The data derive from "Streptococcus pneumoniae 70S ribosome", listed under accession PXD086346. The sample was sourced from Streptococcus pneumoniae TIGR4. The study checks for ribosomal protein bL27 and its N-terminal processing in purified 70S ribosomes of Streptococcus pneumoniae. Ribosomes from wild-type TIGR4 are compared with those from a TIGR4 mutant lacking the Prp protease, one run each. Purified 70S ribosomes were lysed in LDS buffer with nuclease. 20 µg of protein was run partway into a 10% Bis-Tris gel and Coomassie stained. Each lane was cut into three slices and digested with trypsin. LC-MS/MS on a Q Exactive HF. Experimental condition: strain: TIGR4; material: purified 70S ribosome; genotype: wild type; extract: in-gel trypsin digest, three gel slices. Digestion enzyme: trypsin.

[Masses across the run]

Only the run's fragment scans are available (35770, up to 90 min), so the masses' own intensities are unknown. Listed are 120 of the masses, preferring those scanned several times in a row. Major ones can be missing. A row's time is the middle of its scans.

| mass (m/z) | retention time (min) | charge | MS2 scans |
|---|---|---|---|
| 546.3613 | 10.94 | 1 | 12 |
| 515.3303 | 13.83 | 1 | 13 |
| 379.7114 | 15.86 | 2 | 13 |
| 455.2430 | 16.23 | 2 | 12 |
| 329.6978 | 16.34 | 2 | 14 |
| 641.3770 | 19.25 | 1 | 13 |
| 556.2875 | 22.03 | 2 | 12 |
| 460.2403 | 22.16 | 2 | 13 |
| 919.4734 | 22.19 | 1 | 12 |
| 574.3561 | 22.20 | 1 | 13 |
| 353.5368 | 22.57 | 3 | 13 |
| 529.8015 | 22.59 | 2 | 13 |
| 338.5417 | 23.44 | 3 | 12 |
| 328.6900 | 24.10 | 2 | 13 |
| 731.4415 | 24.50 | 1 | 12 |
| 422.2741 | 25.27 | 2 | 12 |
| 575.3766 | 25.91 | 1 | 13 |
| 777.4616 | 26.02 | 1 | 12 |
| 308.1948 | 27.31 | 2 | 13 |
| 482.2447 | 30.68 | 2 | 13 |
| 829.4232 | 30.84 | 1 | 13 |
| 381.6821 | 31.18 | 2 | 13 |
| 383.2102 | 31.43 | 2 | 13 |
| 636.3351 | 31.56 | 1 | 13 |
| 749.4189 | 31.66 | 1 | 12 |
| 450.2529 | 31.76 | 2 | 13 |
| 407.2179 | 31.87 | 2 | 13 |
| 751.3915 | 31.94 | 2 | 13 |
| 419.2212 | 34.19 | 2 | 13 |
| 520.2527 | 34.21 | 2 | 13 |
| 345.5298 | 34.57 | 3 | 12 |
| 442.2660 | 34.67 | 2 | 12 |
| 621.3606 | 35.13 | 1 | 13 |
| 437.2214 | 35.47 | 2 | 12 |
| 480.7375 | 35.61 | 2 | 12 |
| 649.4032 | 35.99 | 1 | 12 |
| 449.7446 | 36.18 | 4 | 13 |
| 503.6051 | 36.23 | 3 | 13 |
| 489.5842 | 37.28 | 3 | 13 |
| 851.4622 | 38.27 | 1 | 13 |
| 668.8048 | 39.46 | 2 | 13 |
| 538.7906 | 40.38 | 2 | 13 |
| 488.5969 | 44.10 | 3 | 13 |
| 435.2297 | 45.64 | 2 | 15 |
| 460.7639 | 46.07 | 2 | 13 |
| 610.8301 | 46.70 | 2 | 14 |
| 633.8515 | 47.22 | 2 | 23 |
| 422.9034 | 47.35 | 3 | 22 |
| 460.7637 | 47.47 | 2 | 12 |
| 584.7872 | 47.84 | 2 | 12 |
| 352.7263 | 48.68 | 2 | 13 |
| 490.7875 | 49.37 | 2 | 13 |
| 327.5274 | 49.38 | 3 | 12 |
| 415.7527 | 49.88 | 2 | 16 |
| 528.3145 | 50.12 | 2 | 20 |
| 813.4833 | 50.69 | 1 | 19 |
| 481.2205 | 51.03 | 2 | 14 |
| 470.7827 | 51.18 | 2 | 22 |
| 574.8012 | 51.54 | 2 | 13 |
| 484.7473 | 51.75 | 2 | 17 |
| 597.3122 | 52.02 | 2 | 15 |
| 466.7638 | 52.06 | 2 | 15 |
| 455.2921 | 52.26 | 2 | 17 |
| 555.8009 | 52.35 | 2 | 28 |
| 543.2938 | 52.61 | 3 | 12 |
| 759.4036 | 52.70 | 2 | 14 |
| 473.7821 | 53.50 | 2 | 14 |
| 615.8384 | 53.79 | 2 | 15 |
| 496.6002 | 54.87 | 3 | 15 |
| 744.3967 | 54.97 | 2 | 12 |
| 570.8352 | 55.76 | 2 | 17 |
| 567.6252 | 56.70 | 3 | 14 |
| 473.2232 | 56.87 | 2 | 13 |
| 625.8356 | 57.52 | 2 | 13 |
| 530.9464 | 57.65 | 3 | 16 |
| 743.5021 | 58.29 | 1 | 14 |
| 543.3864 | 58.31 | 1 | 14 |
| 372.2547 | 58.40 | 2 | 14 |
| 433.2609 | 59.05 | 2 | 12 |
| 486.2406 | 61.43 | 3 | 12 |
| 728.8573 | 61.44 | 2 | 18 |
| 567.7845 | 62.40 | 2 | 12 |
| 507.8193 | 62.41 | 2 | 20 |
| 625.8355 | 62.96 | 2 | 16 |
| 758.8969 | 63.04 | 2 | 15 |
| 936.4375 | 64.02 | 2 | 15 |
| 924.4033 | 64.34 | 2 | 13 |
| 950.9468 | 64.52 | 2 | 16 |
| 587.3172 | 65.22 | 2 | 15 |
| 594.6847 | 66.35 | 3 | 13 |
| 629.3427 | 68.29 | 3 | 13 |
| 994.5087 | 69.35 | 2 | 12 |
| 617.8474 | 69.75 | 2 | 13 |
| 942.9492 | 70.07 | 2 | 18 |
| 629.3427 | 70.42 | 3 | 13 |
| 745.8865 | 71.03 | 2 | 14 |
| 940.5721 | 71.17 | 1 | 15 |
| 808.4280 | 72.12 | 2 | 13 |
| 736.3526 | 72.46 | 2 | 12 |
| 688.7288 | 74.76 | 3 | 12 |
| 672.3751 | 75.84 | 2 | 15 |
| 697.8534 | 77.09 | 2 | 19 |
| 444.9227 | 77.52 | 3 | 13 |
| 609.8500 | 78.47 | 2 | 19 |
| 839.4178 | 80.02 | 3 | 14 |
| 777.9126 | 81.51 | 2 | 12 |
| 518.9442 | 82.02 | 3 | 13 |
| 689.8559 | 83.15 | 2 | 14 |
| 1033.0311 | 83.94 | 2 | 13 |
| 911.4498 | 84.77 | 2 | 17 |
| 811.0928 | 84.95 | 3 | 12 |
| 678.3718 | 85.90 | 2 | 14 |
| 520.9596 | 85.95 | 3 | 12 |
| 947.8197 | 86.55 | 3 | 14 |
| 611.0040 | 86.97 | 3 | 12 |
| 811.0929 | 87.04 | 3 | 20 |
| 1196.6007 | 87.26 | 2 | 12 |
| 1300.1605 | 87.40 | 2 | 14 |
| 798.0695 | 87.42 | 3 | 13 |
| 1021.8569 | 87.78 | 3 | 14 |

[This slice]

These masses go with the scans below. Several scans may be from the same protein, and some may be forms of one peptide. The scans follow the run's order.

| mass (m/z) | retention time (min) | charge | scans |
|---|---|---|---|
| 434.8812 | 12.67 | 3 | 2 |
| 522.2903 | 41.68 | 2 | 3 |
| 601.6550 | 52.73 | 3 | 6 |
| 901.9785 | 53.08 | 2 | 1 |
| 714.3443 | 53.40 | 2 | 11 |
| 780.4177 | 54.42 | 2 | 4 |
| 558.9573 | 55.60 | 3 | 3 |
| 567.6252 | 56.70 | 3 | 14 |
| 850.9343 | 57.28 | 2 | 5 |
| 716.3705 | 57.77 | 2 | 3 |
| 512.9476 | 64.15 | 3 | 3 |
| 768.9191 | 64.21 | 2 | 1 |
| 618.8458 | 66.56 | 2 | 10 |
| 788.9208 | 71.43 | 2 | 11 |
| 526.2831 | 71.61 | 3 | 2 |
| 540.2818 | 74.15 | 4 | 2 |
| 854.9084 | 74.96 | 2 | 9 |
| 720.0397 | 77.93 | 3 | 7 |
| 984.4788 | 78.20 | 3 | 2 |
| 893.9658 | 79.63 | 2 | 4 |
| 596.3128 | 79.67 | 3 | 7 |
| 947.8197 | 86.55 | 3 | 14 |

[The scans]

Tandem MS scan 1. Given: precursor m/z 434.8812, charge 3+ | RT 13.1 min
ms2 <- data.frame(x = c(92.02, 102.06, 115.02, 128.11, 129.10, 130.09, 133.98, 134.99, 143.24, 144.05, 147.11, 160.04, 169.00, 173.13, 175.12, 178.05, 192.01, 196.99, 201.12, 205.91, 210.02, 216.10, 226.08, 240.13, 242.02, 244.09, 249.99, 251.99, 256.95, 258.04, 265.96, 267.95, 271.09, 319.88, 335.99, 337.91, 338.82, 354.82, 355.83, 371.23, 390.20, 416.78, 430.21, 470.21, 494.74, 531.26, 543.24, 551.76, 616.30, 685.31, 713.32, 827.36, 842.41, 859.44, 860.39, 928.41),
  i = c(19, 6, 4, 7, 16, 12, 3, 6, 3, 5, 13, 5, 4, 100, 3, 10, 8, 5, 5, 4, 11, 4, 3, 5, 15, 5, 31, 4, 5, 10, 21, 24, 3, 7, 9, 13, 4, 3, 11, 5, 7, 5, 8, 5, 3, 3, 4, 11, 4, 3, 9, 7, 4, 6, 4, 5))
Matches: {"SLNESRPENEK": 0.99}
Annotation:
- a(2), 173.13
- y(1)-H2O, 129.10
- y(1), 147.11
- y(1)-NH3, 130.09
- y(9)++, 551.76
- y(7)++, 430.21
- y(3), 390.20
- imm E, 102.06
- y(7), 859.44
- b(2), 201.12
- y(9)-NH3++, 543.24
- y(7)-NH3, 842.41
- y(5), 616.30
- y(8)++, 494.74

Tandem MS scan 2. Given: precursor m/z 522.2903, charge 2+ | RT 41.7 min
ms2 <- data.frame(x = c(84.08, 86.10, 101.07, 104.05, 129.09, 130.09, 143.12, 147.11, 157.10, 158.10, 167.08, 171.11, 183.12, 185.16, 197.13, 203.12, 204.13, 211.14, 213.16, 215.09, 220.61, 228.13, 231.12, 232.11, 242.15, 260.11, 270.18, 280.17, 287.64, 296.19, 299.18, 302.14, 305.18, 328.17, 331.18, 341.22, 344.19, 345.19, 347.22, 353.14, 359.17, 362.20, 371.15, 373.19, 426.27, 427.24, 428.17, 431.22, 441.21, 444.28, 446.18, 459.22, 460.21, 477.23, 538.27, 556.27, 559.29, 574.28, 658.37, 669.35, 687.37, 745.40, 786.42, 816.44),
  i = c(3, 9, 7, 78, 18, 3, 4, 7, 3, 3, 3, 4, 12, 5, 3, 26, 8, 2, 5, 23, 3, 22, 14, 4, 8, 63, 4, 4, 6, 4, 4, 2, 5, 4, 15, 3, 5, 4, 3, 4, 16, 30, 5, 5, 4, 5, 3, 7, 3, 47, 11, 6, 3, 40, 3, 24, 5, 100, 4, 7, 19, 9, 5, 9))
Matches: {"AGVASVDPSIK": 0.99}
Annotation:
- y(4), 444.28
- b(3), 228.13
- y(7), 745.40
- y(8), 816.44
- imm L/I, 86.10
- y(1), 147.11
- a(2), 101.07
- y(4)-H2O, 426.27
- b(4), 299.18
- y(6), 658.37
- y(1)-NH3, 130.09
- imm K-NH3, 84.08
- y(3), 347.22

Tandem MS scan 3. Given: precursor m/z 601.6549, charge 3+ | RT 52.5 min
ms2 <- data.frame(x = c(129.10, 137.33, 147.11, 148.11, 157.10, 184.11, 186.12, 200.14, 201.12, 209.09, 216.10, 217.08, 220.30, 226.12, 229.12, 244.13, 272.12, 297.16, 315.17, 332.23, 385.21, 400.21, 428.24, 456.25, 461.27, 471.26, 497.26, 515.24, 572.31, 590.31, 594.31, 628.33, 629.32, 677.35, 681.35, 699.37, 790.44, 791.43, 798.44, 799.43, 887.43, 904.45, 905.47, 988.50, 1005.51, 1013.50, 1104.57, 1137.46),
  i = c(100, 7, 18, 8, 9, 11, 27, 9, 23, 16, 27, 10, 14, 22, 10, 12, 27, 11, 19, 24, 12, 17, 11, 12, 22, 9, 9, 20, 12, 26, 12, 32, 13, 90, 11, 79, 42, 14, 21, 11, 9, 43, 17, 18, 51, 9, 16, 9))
Matches: {"DKGVDLAVTNLSEEGKK": 0.99}
Annotation:
- y(1)-H2O, 129.10
- y(6), 677.35
- b(7), 699.37
- y(9), 1005.51
- y(7), 790.44
- b(6), 628.33
- internal KG, 186.12
- internal TN, 216.10
- internal GVD, 272.12
- y(5), 590.31
- y(3), 332.23
- internal VT, 201.12
- y(4), 461.27
- b(2)-H2O, 226.12
- b(8), 798.44
- b(5), 515.24
- internal VTN, 315.17
- y(9)-NH3, 988.50
- y(1), 147.11
- internal GVDL, 385.21
- b(2), 244.13
- internal VTN-H2O, 297.16
- b(7)-H2O, 681.35
- internal SE, 217.08
- internal DL, 229.12
- internal GV, 157.10

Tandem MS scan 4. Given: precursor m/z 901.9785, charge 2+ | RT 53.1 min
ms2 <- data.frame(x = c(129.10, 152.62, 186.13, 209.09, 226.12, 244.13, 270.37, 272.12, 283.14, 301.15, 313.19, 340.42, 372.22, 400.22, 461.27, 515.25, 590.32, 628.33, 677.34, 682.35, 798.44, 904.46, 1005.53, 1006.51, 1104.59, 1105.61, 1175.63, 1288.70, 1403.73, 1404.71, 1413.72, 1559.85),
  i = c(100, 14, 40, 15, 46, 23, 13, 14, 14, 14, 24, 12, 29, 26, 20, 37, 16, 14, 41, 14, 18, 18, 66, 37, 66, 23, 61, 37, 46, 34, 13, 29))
Same neutral mass as scan 3, in a different charge state. The peaks in common include scan 3's b(2), b(5), b(6), b(8), y(4), y(5), y(6) and y(9).
Matches: {"DKGVDLAVTNLSEEGKK": 0.99}
Annotation:
- y(1)-H2O, 129.10
- y(10), 1104.59
- y(9), 1005.53
- y(11), 1175.63
- b(2)-H2O, 226.12
- y(13), 1403.73
- y(6), 677.34
- y(12), 1288.70
- b(5), 515.25
- a(4), 372.22
- y(15), 1559.85
- b(4), 400.22
- b(2), 244.13
- y(4), 461.27
- y(8), 904.46
- b(8), 798.44
- y(5), 590.32
- internal GVD, 272.12
- b(3), 301.15
- b(6), 628.33
- b(7)-NH3, 682.35
- b(3)-H2O, 283.14

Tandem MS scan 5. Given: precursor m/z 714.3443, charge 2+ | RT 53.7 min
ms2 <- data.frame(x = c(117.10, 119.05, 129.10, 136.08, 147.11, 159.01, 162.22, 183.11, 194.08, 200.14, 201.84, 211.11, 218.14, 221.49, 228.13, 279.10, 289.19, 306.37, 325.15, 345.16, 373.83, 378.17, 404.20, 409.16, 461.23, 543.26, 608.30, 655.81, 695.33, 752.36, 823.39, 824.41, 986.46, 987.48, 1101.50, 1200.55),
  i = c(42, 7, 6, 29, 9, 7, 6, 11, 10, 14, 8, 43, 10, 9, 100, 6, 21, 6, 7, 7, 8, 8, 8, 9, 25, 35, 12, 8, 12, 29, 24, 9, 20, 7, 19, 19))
Matches: {"VQVDYAGSFGDAAK": 0.99}
Annotation:
- b(2), 228.13
- b(2)-NH3, 211.11
- y(8), 752.36
- imm Y, 136.08
- y(9), 823.39
- y(3), 289.19
- y(10), 986.46
- y(11), 1101.50
- y(12), 1200.55
- a(2), 200.14
- y(7), 695.33
- y(6), 608.30
- y(1), 147.11
- internal VDY, 378.17
- y(13)-H2O++, 655.81
- internal DY, 279.10
- y(1)-H2O, 129.10

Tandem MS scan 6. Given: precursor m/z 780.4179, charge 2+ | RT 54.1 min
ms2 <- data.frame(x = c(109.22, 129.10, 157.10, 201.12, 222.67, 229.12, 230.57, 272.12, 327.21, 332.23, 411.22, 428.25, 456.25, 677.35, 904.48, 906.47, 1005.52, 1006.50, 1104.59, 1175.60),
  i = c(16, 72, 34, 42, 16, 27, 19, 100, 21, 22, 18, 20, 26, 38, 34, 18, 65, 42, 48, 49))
Compared with scan 4, this peptide measures about 243.12 Da lighter. Shared peaks include that scan's y(6), y(9), y(10) and y(11). Moved by the same mass: that scan's b(4) to 157.10 (b(2) here), b(5) to 272.12 (b(3) here).
Matches: {"GVDLAVTNLSEEGKK": 0.99}
Annotation:
- b(3), 272.12
- a(2), 129.10
- y(9), 1005.52
- y(11), 1175.60
- y(10), 1104.59
- internal VT, 201.12
- y(6), 677.35
- b(2), 157.10
- y(8), 904.48
- internal DL, 229.12
- b(5), 456.25
- y(3), 332.23

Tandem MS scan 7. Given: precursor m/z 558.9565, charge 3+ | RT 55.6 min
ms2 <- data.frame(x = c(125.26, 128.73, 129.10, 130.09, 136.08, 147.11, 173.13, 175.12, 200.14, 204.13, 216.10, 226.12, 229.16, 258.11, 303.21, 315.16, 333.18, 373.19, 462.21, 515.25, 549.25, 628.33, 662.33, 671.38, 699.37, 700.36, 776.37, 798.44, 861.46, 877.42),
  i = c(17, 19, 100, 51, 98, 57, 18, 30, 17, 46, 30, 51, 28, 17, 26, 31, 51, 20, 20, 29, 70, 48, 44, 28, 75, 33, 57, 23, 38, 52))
Against scan 4, this peptide measures about 128.09 Da lighter. Shared peaks include scan 4's b(5), b(6) and b(8). Shifted by that mass: that scan's y(4) to 333.18 (y(3) here), y(6) to 549.25 (y(5) here), y(8) to 776.37 (y(7) here), y(9) to 877.42 (y(8) here).
Matches: {"DKGVDLAVTNLSEEGK": 0.99}
Annotation:
- y(1)-H2O, 129.10
- b(7), 699.37
- y(5), 549.25
- y(1), 147.11
- y(7), 776.37
- y(8), 877.42
- b(2)-H2O, 226.12
- y(3), 333.18
- y(1)-NH3, 130.09
- b(6), 628.33
- y(2), 204.13
- y(6), 662.33
- y(3)-H2O, 315.16
- internal TN, 216.10
- b(5), 515.25
- b(8), 798.44

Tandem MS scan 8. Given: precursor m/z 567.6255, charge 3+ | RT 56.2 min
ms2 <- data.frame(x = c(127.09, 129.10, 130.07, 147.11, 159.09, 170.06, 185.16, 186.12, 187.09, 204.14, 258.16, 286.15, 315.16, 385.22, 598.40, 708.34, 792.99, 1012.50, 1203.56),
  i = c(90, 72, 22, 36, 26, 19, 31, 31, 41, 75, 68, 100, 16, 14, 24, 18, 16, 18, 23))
Matches: {"VWVIGVDRDQEAEGK": 0.90}
Annotation:
- b(2), 286.15
- y(2), 204.14
- y(1)-H2O, 129.10
- a(2), 258.16
- y(1), 147.11
- y(2)-H2O, 186.12
- imm W, 159.09
- y(11), 1203.56
- y(3)-H2O, 315.16
- b(3), 385.22

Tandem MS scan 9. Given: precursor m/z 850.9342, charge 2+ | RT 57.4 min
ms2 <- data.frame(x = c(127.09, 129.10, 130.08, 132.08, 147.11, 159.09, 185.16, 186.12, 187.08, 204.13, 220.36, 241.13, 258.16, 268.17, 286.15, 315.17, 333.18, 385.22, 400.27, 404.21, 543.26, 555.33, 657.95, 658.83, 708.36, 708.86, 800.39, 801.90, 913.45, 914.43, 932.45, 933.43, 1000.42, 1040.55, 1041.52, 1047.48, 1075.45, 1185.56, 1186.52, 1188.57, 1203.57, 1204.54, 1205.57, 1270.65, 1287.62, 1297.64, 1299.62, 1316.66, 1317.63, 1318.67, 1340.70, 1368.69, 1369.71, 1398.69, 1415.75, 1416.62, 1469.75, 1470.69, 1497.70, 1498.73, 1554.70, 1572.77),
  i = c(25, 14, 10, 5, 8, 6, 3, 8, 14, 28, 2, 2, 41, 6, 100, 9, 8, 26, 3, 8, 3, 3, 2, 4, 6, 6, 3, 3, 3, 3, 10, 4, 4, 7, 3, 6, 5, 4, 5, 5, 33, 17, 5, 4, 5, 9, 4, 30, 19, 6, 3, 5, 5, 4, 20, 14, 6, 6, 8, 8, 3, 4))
Same neutral mass as scan 8, at another charge. The peaks in common include that scan's b(2), b(3), y(1), y(2) and y(11).
Matches: {"VWVIGVDRDQEAEGK": 0.99}
Annotation:
- b(2), 286.15
- a(2), 258.16
- y(11), 1203.57
- y(12), 1316.66
- y(2), 204.13
- b(3), 385.22
- y(1)-H2O, 129.10
- y(8), 932.45
- b(11), 1297.64
- y(3)-H2O, 315.17
- y(2)-H2O, 186.12
- y(4), 404.21
- y(3), 333.18
- y(1), 147.11
- b(9), 1040.55
- imm W, 159.09
- y(9), 1047.48
- y(13)++ isotope, 708.86
- y(13)++, 708.36
- y(11)-NH3, 1186.52
- b(12), 1368.69
- y(13)-NH3, 1398.69
- y(11)-H2O, 1185.56
- y(12)-NH3, 1299.62
- y(12)++, 658.83
- a(12), 1340.70
- b(5), 555.33
- y(8)-H2O, 914.43

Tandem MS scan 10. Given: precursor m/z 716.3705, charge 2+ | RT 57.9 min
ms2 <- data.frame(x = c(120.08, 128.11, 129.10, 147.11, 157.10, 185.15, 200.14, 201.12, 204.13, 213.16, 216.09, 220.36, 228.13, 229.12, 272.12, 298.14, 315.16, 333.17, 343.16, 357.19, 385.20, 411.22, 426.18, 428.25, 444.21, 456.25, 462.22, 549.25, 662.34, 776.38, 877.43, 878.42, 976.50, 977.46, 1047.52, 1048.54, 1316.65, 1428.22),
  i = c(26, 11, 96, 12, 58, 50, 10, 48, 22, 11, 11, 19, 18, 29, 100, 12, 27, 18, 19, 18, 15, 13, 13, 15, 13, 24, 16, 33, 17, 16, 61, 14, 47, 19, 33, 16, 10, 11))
Compared with scan 6, this peptide measures about 128.09 Da lighter. Recurring here: scan 6's b(2), b(3) and b(5). Moved by the same mass: that scan's y(3) to 204.13 (y(2) here), y(6) to 549.25 (y(5) here), y(8) to 776.38 (y(7) here), y(9) to 877.43 (y(8) here), y(10) to 976.50 (y(9) here).
Matches: {"GVDLAVTNLSEEGK": 0.99}
Annotation:
- b(3), 272.12
- a(2), 129.10
- y(8), 877.43
- b(2), 157.10
- internal VT, 201.12
- y(9), 976.50
- y(10), 1047.52
- y(5), 549.25
- internal DL, 229.12
- y(3)-H2O, 315.16
- b(5), 456.25
- y(2), 204.13
- internal NL, 228.13
- y(3), 333.17
- y(6), 662.34
- y(7), 776.38
- y(4), 462.22
- a(5), 428.25
- b(4), 385.20
- y(4)-H2O, 444.21
- y(1), 147.11
- internal NL-CO, 200.14

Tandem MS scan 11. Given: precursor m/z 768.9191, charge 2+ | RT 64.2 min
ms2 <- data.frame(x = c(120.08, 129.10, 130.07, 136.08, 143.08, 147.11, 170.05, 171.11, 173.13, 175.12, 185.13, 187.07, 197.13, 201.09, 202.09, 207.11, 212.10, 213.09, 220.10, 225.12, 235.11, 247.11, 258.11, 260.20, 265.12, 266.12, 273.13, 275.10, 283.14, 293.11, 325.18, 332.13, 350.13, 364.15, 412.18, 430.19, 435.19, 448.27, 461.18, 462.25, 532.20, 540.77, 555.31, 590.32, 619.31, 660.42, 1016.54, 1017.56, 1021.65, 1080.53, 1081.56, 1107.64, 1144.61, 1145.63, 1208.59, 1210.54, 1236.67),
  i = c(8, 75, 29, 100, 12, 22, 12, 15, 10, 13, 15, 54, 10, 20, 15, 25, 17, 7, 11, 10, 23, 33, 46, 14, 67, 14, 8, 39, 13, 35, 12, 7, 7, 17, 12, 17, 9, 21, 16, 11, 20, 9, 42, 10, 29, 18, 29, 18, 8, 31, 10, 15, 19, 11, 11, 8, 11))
Matches: {"DGKESNFVLVSTLK": 0.90}
Annotation:
- y(1)-H2O, 129.10
- y(1), 147.11
- y(4), 448.27
- y(6), 660.42
- b(4), 430.19
- y(10), 1107.64
- y(2), 260.20
- b(3)-H2O, 283.14
- b(4)-H2O, 412.18
- y(11), 1236.67
- imm F, 120.08

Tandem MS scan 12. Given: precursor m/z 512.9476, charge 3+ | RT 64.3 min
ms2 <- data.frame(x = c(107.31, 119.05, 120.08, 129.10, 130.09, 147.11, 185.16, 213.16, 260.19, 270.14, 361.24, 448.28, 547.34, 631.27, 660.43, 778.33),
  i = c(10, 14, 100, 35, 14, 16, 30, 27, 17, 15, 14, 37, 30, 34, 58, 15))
Same neutral mass as scan 11, at another charge and at about the same time. Recurring here: that scan's y(1), y(2), y(4) and y(6).
Matches: {"DGKESNFVLVSTLK": 0.99}
Annotation:
- imm F, 120.08
- y(6), 660.43
- y(4), 448.28
- y(1)-H2O, 129.10
- b(6), 631.27
- y(5), 547.34
- internal VL-CO, 185.16
- internal VL, 213.16
- y(2), 260.19
- y(1), 147.11
- b(7), 778.33
- y(3), 361.24
- y(1)-NH3, 130.09

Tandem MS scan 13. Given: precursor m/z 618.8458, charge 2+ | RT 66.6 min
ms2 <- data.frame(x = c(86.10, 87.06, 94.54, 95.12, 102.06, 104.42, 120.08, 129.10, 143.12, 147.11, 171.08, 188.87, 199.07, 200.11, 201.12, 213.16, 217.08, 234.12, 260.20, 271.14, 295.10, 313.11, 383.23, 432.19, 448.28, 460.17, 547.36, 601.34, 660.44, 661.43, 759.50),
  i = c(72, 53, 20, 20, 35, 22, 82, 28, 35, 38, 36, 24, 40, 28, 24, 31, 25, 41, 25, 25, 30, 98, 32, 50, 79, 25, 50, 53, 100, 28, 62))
Against scan 12, the neutral mass is about 300.14 Da lighter. Recurring here: scan 12's y(1), y(2), y(4) and y(6).
Matches: {"ESNFVLVSTLK": 0.99}
Annotation:
- y(6), 660.44
- b(3)-H2O, 313.11
- imm F, 120.08
- y(4), 448.28
- imm L/I, 86.10
- y(7), 759.50
- imm N, 87.06
- b(2)-H2O, 199.07
- y(1), 147.11
- a(1), 102.06
- internal VL, 213.16
- y(1)-H2O, 129.10
- b(2), 217.08
- y(2), 260.20

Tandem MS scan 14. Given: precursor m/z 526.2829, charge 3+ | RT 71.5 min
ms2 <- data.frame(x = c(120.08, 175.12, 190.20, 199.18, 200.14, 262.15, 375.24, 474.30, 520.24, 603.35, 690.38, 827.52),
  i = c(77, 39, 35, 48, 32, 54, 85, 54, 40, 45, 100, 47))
Matches: {"QVGFVGGIESEVISR": 0.90}
Annotation:
- y(6), 690.38
- y(3), 375.24
- imm F, 120.08
- y(4), 474.30
- y(2), 262.15
- y(5), 603.35
- y(1), 175.12
- a(2), 200.14

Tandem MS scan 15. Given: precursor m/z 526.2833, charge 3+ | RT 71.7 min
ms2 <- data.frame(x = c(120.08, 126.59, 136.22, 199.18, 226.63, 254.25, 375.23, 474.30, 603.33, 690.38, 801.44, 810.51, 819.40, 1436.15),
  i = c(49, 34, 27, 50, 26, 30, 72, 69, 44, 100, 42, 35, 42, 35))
The same precursor as scan 14 and at about the same time. Shared peaks include that scan's y(3), y(4) and y(6).
Matches: {"QVGFVGGIESEVISR": 0.60}
Annotation:
- y(6), 690.38
- y(3), 375.23
- y(4), 474.30
- imm F, 120.08

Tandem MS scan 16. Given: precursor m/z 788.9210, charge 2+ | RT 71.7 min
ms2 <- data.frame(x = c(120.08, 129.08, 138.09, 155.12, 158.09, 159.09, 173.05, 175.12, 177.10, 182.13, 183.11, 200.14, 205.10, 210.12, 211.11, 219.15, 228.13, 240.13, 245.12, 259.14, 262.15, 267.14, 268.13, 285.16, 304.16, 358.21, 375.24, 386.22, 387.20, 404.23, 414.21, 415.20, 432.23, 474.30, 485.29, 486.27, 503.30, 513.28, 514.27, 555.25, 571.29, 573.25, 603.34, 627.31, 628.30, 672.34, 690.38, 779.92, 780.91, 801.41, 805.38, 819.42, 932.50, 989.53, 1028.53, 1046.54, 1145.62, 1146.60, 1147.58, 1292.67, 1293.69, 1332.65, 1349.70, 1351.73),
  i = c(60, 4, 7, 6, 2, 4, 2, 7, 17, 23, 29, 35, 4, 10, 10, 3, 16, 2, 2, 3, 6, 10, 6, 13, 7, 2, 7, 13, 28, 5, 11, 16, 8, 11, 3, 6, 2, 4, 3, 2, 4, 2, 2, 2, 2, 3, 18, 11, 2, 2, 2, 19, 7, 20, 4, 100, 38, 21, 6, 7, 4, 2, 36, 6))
Same neutral mass as scan 14, at another charge and at about the same time. Recurring here: scan 14's y(1), y(2), y(3), y(4), y(5) and y(6).
Matches: {"QVGFVGGIESEVISR": 0.99}
Annotation:
- y(10), 1046.54
- imm F, 120.08
- y(11), 1145.62
- y(13), 1349.70
- a(2), 200.14
- y(9), 989.53
- y(7), 819.42
- y(6), 690.38
- internal GF-CO, 177.10
- b(2), 228.13
- b(4)-NH3, 415.20
- b(3), 285.16
- b(4)-H2O, 414.21
- p-H2O++, 779.92
- y(4), 474.30
- b(2)-H2O, 210.12
- b(3)-H2O, 267.14
- b(2)-NH3, 211.11
- b(4), 432.23
- y(12), 1292.67
- y(3), 375.24
- y(8), 932.50
- y(1), 175.12
- internal VGF, 304.16
- b(3)-NH3, 268.13
- y(2), 262.15
- y(9)-H2O++, 486.27
- a(4), 404.23
- internal GF, 205.10
- b(5)-H2O, 513.28
- b(6)-NH3, 571.29
- y(10)-H2O, 1028.53
- b(5)-NH3, 514.27
- y(2)-NH3, 245.12
- y(7)-H2O, 801.41
- b(7)-NH3, 628.30
- y(5), 603.34
- y(1)-NH3, 158.09
- y(3)-NH3, 358.21

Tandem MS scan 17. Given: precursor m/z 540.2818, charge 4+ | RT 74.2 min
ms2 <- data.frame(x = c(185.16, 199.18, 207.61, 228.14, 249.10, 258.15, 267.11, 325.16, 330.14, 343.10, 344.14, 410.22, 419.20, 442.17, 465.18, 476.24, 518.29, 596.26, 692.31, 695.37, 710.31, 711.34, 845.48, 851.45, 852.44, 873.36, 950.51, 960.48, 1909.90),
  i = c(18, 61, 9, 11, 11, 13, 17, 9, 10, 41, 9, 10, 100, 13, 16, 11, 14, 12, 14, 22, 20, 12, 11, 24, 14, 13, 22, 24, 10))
Matches: {"EHTDLNYVLIDDVIKDQK": 0.90}
Annotation:
- b(6), 710.31
- b(2), 267.11
- b(4)-H2O, 465.18
- y(4), 518.29
- b(6)-H2O, 692.31
- b(7), 873.36
- y(2)-NH3, 258.15
- b(5), 596.26
- y(7), 845.48
- b(2)-H2O, 249.10

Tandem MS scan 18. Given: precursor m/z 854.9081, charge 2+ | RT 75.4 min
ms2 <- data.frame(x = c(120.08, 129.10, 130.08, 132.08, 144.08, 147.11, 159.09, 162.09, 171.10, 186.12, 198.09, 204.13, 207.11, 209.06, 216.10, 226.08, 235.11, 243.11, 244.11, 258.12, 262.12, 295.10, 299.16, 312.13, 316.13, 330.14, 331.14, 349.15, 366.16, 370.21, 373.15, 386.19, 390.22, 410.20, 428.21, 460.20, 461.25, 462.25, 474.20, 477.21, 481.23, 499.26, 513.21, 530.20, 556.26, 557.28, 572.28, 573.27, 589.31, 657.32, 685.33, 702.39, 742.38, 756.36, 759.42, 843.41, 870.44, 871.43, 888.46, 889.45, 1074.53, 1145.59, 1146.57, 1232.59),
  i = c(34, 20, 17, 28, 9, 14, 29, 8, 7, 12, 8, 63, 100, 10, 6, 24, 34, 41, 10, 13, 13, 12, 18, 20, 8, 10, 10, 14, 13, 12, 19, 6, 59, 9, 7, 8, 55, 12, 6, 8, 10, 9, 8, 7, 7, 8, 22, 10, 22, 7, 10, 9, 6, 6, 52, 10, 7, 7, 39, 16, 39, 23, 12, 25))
Matches: {"SFNQSAWEGLQAWGK": 0.99}
Annotation:
- a(2), 207.11
- y(2), 204.13
- y(3), 390.22
- y(4), 461.25
- y(7), 759.42
- internal NQ, 243.11
- y(9), 1074.53
- y(8), 888.46
- b(2), 235.11
- imm F, 120.08
- imm W, 159.09
- y(11), 1232.59
- y(10), 1145.59
- y(5)-NH3, 572.28
- y(5), 589.31
- internal NQS-H2O, 312.13
- y(1)-H2O, 129.10
- internal WEG, 373.15
- b(3), 349.15
- y(1), 147.11
- internal AW, 258.12
- internal FN, 262.12
- internal GLQA, 370.21
- y(2)-H2O, 186.12
- internal NQS, 330.14
- b(3)-H2O, 331.14
- internal WG, 244.11
- y(6), 702.39
- b(4), 477.21
- internal QS-H2O, 198.09
- y(8)-NH3, 871.43
- y(8)-H2O, 870.44
- y(7)-NH3, 742.38
- internal SAWE, 474.20
- internal QAW, 386.19
- internal QS, 216.10

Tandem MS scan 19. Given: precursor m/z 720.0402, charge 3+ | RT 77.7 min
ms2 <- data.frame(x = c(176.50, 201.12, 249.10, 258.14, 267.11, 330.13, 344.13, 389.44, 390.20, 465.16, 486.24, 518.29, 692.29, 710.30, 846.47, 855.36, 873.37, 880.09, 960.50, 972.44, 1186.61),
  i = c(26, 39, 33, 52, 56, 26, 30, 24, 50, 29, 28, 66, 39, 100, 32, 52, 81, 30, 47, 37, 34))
The same neutral mass as scan 17, in a different charge state, but 3 min later. Recurring here: that scan's b(2), b(6), b(7) and y(4).
Matches: {"EHTDLNYVLIDDVIKDQK": 0.90}
Annotation:
- b(6), 710.30
- b(7), 873.37
- y(4), 518.29
- b(2), 267.11
- b(7)-H2O, 855.36
- y(2)-NH3, 258.14
- y(3), 390.20
- y(8), 960.50
- b(6)-H2O, 692.29
- b(8), 972.44
- b(2)-H2O, 249.10

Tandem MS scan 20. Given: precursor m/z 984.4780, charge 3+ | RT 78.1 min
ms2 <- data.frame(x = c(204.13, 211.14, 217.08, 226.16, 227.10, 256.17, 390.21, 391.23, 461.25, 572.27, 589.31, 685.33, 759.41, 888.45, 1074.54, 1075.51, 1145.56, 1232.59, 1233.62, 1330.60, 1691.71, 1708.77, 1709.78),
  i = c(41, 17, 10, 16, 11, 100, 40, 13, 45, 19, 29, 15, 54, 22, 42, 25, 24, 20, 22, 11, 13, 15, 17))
Against scan 18, this peptide measures about 1242.61 Da heavier. Recurring here: scan 18's y(2), y(3), y(4), y(5), y(7), y(8), y(9) and y(11).
Matches: {"AAIVTDTGGVDDKSFNQSAWEGLQAWGK": 0.90}
Annotation:
- b(3), 256.17
- y(7), 759.41
- y(4), 461.25
- y(9), 1074.54
- y(2), 204.13
- y(3), 390.21
- y(5), 589.31
- y(10), 1145.56
- y(8), 888.45
- y(11), 1232.59

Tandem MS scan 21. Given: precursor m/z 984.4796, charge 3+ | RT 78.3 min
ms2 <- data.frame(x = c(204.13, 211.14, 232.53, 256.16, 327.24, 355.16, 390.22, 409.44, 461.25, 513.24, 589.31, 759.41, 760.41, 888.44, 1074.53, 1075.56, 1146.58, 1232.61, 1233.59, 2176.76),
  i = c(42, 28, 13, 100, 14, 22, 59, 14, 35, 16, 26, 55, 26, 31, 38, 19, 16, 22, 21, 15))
The same precursor as scan 20 and at about the same time. Recurring here: that scan's b(3), y(2), y(3), y(4), y(5), y(7), y(9) and y(11).
Matches: {"AAIVTDTGGVDDKSFNQSAWEGLQAWGK": 0.90}
Annotation:
- b(3), 256.16
- y(3), 390.22
- y(7), 759.41
- y(2), 204.13
- y(9), 1074.53
- y(4), 461.25
- y(5), 589.31
- y(11), 1232.61

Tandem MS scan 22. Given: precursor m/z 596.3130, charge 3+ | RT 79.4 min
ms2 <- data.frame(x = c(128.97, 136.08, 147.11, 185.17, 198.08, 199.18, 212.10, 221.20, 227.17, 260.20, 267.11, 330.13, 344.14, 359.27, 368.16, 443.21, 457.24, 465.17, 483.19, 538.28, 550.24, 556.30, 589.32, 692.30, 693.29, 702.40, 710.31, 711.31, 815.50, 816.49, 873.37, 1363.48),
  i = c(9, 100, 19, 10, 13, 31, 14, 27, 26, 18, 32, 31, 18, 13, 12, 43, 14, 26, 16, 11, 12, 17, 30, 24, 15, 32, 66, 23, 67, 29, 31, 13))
Relative to scan 17, the neutral mass is about 371.18 Da lighter. Shared peaks include that scan's b(2), b(6) and b(7). Shifted by that mass: that scan's y(4) to 147.11 (y(1) here).
Matches: {"EHTDLNYVLIDDVIK": 0.99}
Annotation:
- imm Y, 136.08
- y(7), 815.50
- b(6), 710.31
- internal IDDV, 443.21
- y(6), 702.40
- b(2), 267.11
- internal DDV, 330.13
- b(7), 873.37
- y(5), 589.32
- internal LI, 227.17
- b(4)-H2O, 465.17
- b(6)-H2O, 692.30
- y(1), 147.11
- internal IDD, 344.14
- y(2), 260.20
- b(4), 483.19
- b(6)-NH3, 693.29
- internal LIDD, 457.24
- y(3), 359.27
- b(3), 368.16

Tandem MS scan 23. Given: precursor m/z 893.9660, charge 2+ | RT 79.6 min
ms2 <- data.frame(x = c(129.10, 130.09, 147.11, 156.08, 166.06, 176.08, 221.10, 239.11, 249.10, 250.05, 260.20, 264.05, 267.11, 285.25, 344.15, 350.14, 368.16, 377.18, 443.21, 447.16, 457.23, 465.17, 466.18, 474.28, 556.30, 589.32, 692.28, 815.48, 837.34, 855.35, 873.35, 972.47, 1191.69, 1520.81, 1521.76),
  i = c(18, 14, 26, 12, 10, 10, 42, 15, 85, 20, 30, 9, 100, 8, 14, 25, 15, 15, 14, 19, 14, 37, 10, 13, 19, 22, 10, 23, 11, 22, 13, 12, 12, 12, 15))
The same neutral mass as scan 22, at another charge and at about the same time. Shared peaks include that scan's b(2), b(3), y(1), y(2), y(5) and y(7).
Matches: {"EHTDLNYVLIDDVIK": 0.90}
Annotation:
- b(2), 267.11
- b(2)-H2O, 249.10
- b(4)-H2O, 465.17
- y(2), 260.20
- y(1), 147.11
- b(3)-H2O, 350.14
- y(7), 815.48
- b(7)-H2O, 855.35
- y(5), 589.32
- y(1)-H2O, 129.10
- internal NYV, 377.18
- a(2), 239.11
- b(3), 368.16
- y(1)-NH3, 130.09
- internal LIDD, 457.23
- internal IDDV, 443.21
- y(13), 1520.81

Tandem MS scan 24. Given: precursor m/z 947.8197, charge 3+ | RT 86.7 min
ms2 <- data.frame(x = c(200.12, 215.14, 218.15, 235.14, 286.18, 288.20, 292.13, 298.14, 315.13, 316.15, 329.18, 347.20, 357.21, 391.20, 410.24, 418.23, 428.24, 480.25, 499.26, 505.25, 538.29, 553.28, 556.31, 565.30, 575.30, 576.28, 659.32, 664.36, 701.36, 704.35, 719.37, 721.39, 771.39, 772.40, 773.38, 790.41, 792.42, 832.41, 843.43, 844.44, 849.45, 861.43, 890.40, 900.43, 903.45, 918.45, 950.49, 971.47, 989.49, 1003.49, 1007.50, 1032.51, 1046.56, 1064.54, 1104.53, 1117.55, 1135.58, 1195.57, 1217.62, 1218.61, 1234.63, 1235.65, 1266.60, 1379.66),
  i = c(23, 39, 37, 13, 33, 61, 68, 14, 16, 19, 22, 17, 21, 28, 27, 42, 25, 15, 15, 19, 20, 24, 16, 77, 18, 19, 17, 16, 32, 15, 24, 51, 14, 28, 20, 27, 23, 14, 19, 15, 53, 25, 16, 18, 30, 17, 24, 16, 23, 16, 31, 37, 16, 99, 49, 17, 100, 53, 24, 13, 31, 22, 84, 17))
Matches: {"TIAAAQYAAGADIVYQVAGGTGAGVFAEAK": 0.99}
Annotation:
- y(13), 1135.58
- y(12), 1064.54
- y(5), 565.30
- internal QY, 292.13
- y(9), 849.45
- y(7), 721.39
- b(12), 1104.53
- y(4), 418.23
- b(2), 215.14
- y(2), 218.15
- b(3), 286.18
- b(7)-H2O, 701.36
- y(11), 1007.50
- y(14), 1234.63
- b(8)-H2O, 772.40
- internal VYQ, 391.20
- b(8), 790.41
- b(5)-H2O, 410.24
- b(9), 861.43
- b(13), 1217.62
- b(7), 719.37
- y(10), 950.49
- y(8), 792.42
- b(11), 989.49
- y(3)-H2O, 329.18
- b(4), 357.21
- b(8)-NH3, 773.38
- b(6)-H2O, 538.29
- b(9)-H2O, 843.43
- y(3), 347.20
- y(19)-NH3++, 918.45
- y(13)-H2O, 1117.55
- b(6), 556.31
- internal AGAD, 315.13
- y(6), 664.36
- y(9)-NH3, 832.41

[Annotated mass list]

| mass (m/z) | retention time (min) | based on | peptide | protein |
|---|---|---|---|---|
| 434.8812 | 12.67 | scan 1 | SLNESRPENEK | Lipoprotein (A0A0H2UPF3) |
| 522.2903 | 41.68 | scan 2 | AGVASVDPSIK | Lipoprotein (A0A0H2UPF3) |
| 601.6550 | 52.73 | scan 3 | DKGVDLAVTNLSEEGKK | Lipoprotein (A0A0H2UPF3) |
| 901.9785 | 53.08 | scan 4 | DKGVDLAVTNLSEEGKK | Lipoprotein (A0A0H2UPF3) |
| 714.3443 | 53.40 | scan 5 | VQVDYAGSFGDAAK | Lipoprotein (A0A0H2UPF3) |
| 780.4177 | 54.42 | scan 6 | GVDLAVTNLSEEGKK | Lipoprotein (A0A0H2UPF3) |
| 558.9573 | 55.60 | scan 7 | DKGVDLAVTNLSEEGK | Lipoprotein (A0A0H2UPF3) |
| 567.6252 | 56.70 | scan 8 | VWVIGVDRDQEAEGK | Lipoprotein (A0A0H2UPF3) |
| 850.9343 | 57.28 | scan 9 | VWVIGVDRDQEAEGK | Lipoprotein (A0A0H2UPF3) |
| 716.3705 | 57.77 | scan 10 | GVDLAVTNLSEEGK | Lipoprotein (A0A0H2UPF3) |
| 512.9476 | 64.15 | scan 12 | DGKESNFVLVSTLK | Lipoprotein (A0A0H2UPF3) |
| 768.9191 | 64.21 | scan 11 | DGKESNFVLVSTLK | Lipoprotein (A0A0H2UPF3) |
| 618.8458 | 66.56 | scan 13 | ESNFVLVSTLK | Lipoprotein (A0A0H2UPF3) |
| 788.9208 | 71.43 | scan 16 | QVGFVGGIESEVISR | Lipoprotein (A0A0H2UPF3) |
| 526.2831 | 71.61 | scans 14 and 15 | QVGFVGGIESEVISR | Lipoprotein (A0A0H2UPF3) |
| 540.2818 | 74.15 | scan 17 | EHTDLNYVLIDDVIKDQK | Lipoprotein (A0A0H2UPF3) |
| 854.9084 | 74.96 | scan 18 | SFNQSAWEGLQAWGK | Lipoprotein (A0A0H2UPF3) |
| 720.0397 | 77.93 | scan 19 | EHTDLNYVLIDDVIKDQK | Lipoprotein (A0A0H2UPF3) |
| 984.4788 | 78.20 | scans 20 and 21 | AAIVTDTGGVDDKSFNQSAWEGLQAWGK | Lipoprotein (A0A0H2UPF3) |
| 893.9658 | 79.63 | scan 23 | EHTDLNYVLIDDVIK | Lipoprotein (A0A0H2UPF3) |
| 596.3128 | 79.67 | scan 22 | EHTDLNYVLIDDVIK | Lipoprotein (A0A0H2UPF3) |
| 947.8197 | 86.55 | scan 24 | TIAAAQYAAGADIVYQVAGGTGAGVFAEAK | Lipoprotein (A0A0H2UPF3) |

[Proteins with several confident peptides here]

- Scans 1, 2, 3, 4, 5, 6, 7, 8, 9, 10, 11, 12, 13, 14, 16, 17, 18, 19, 20, 21, 22, 23 and 24: 16 peptides of Lipoprotein (SP_0845, A0A0H2UPF3). These scans cover residues 40-67, 119-136, 164-178, 185-209, 212-267, 272-285 and 315-331 of its 350 residues. Scan 15 may belong here too.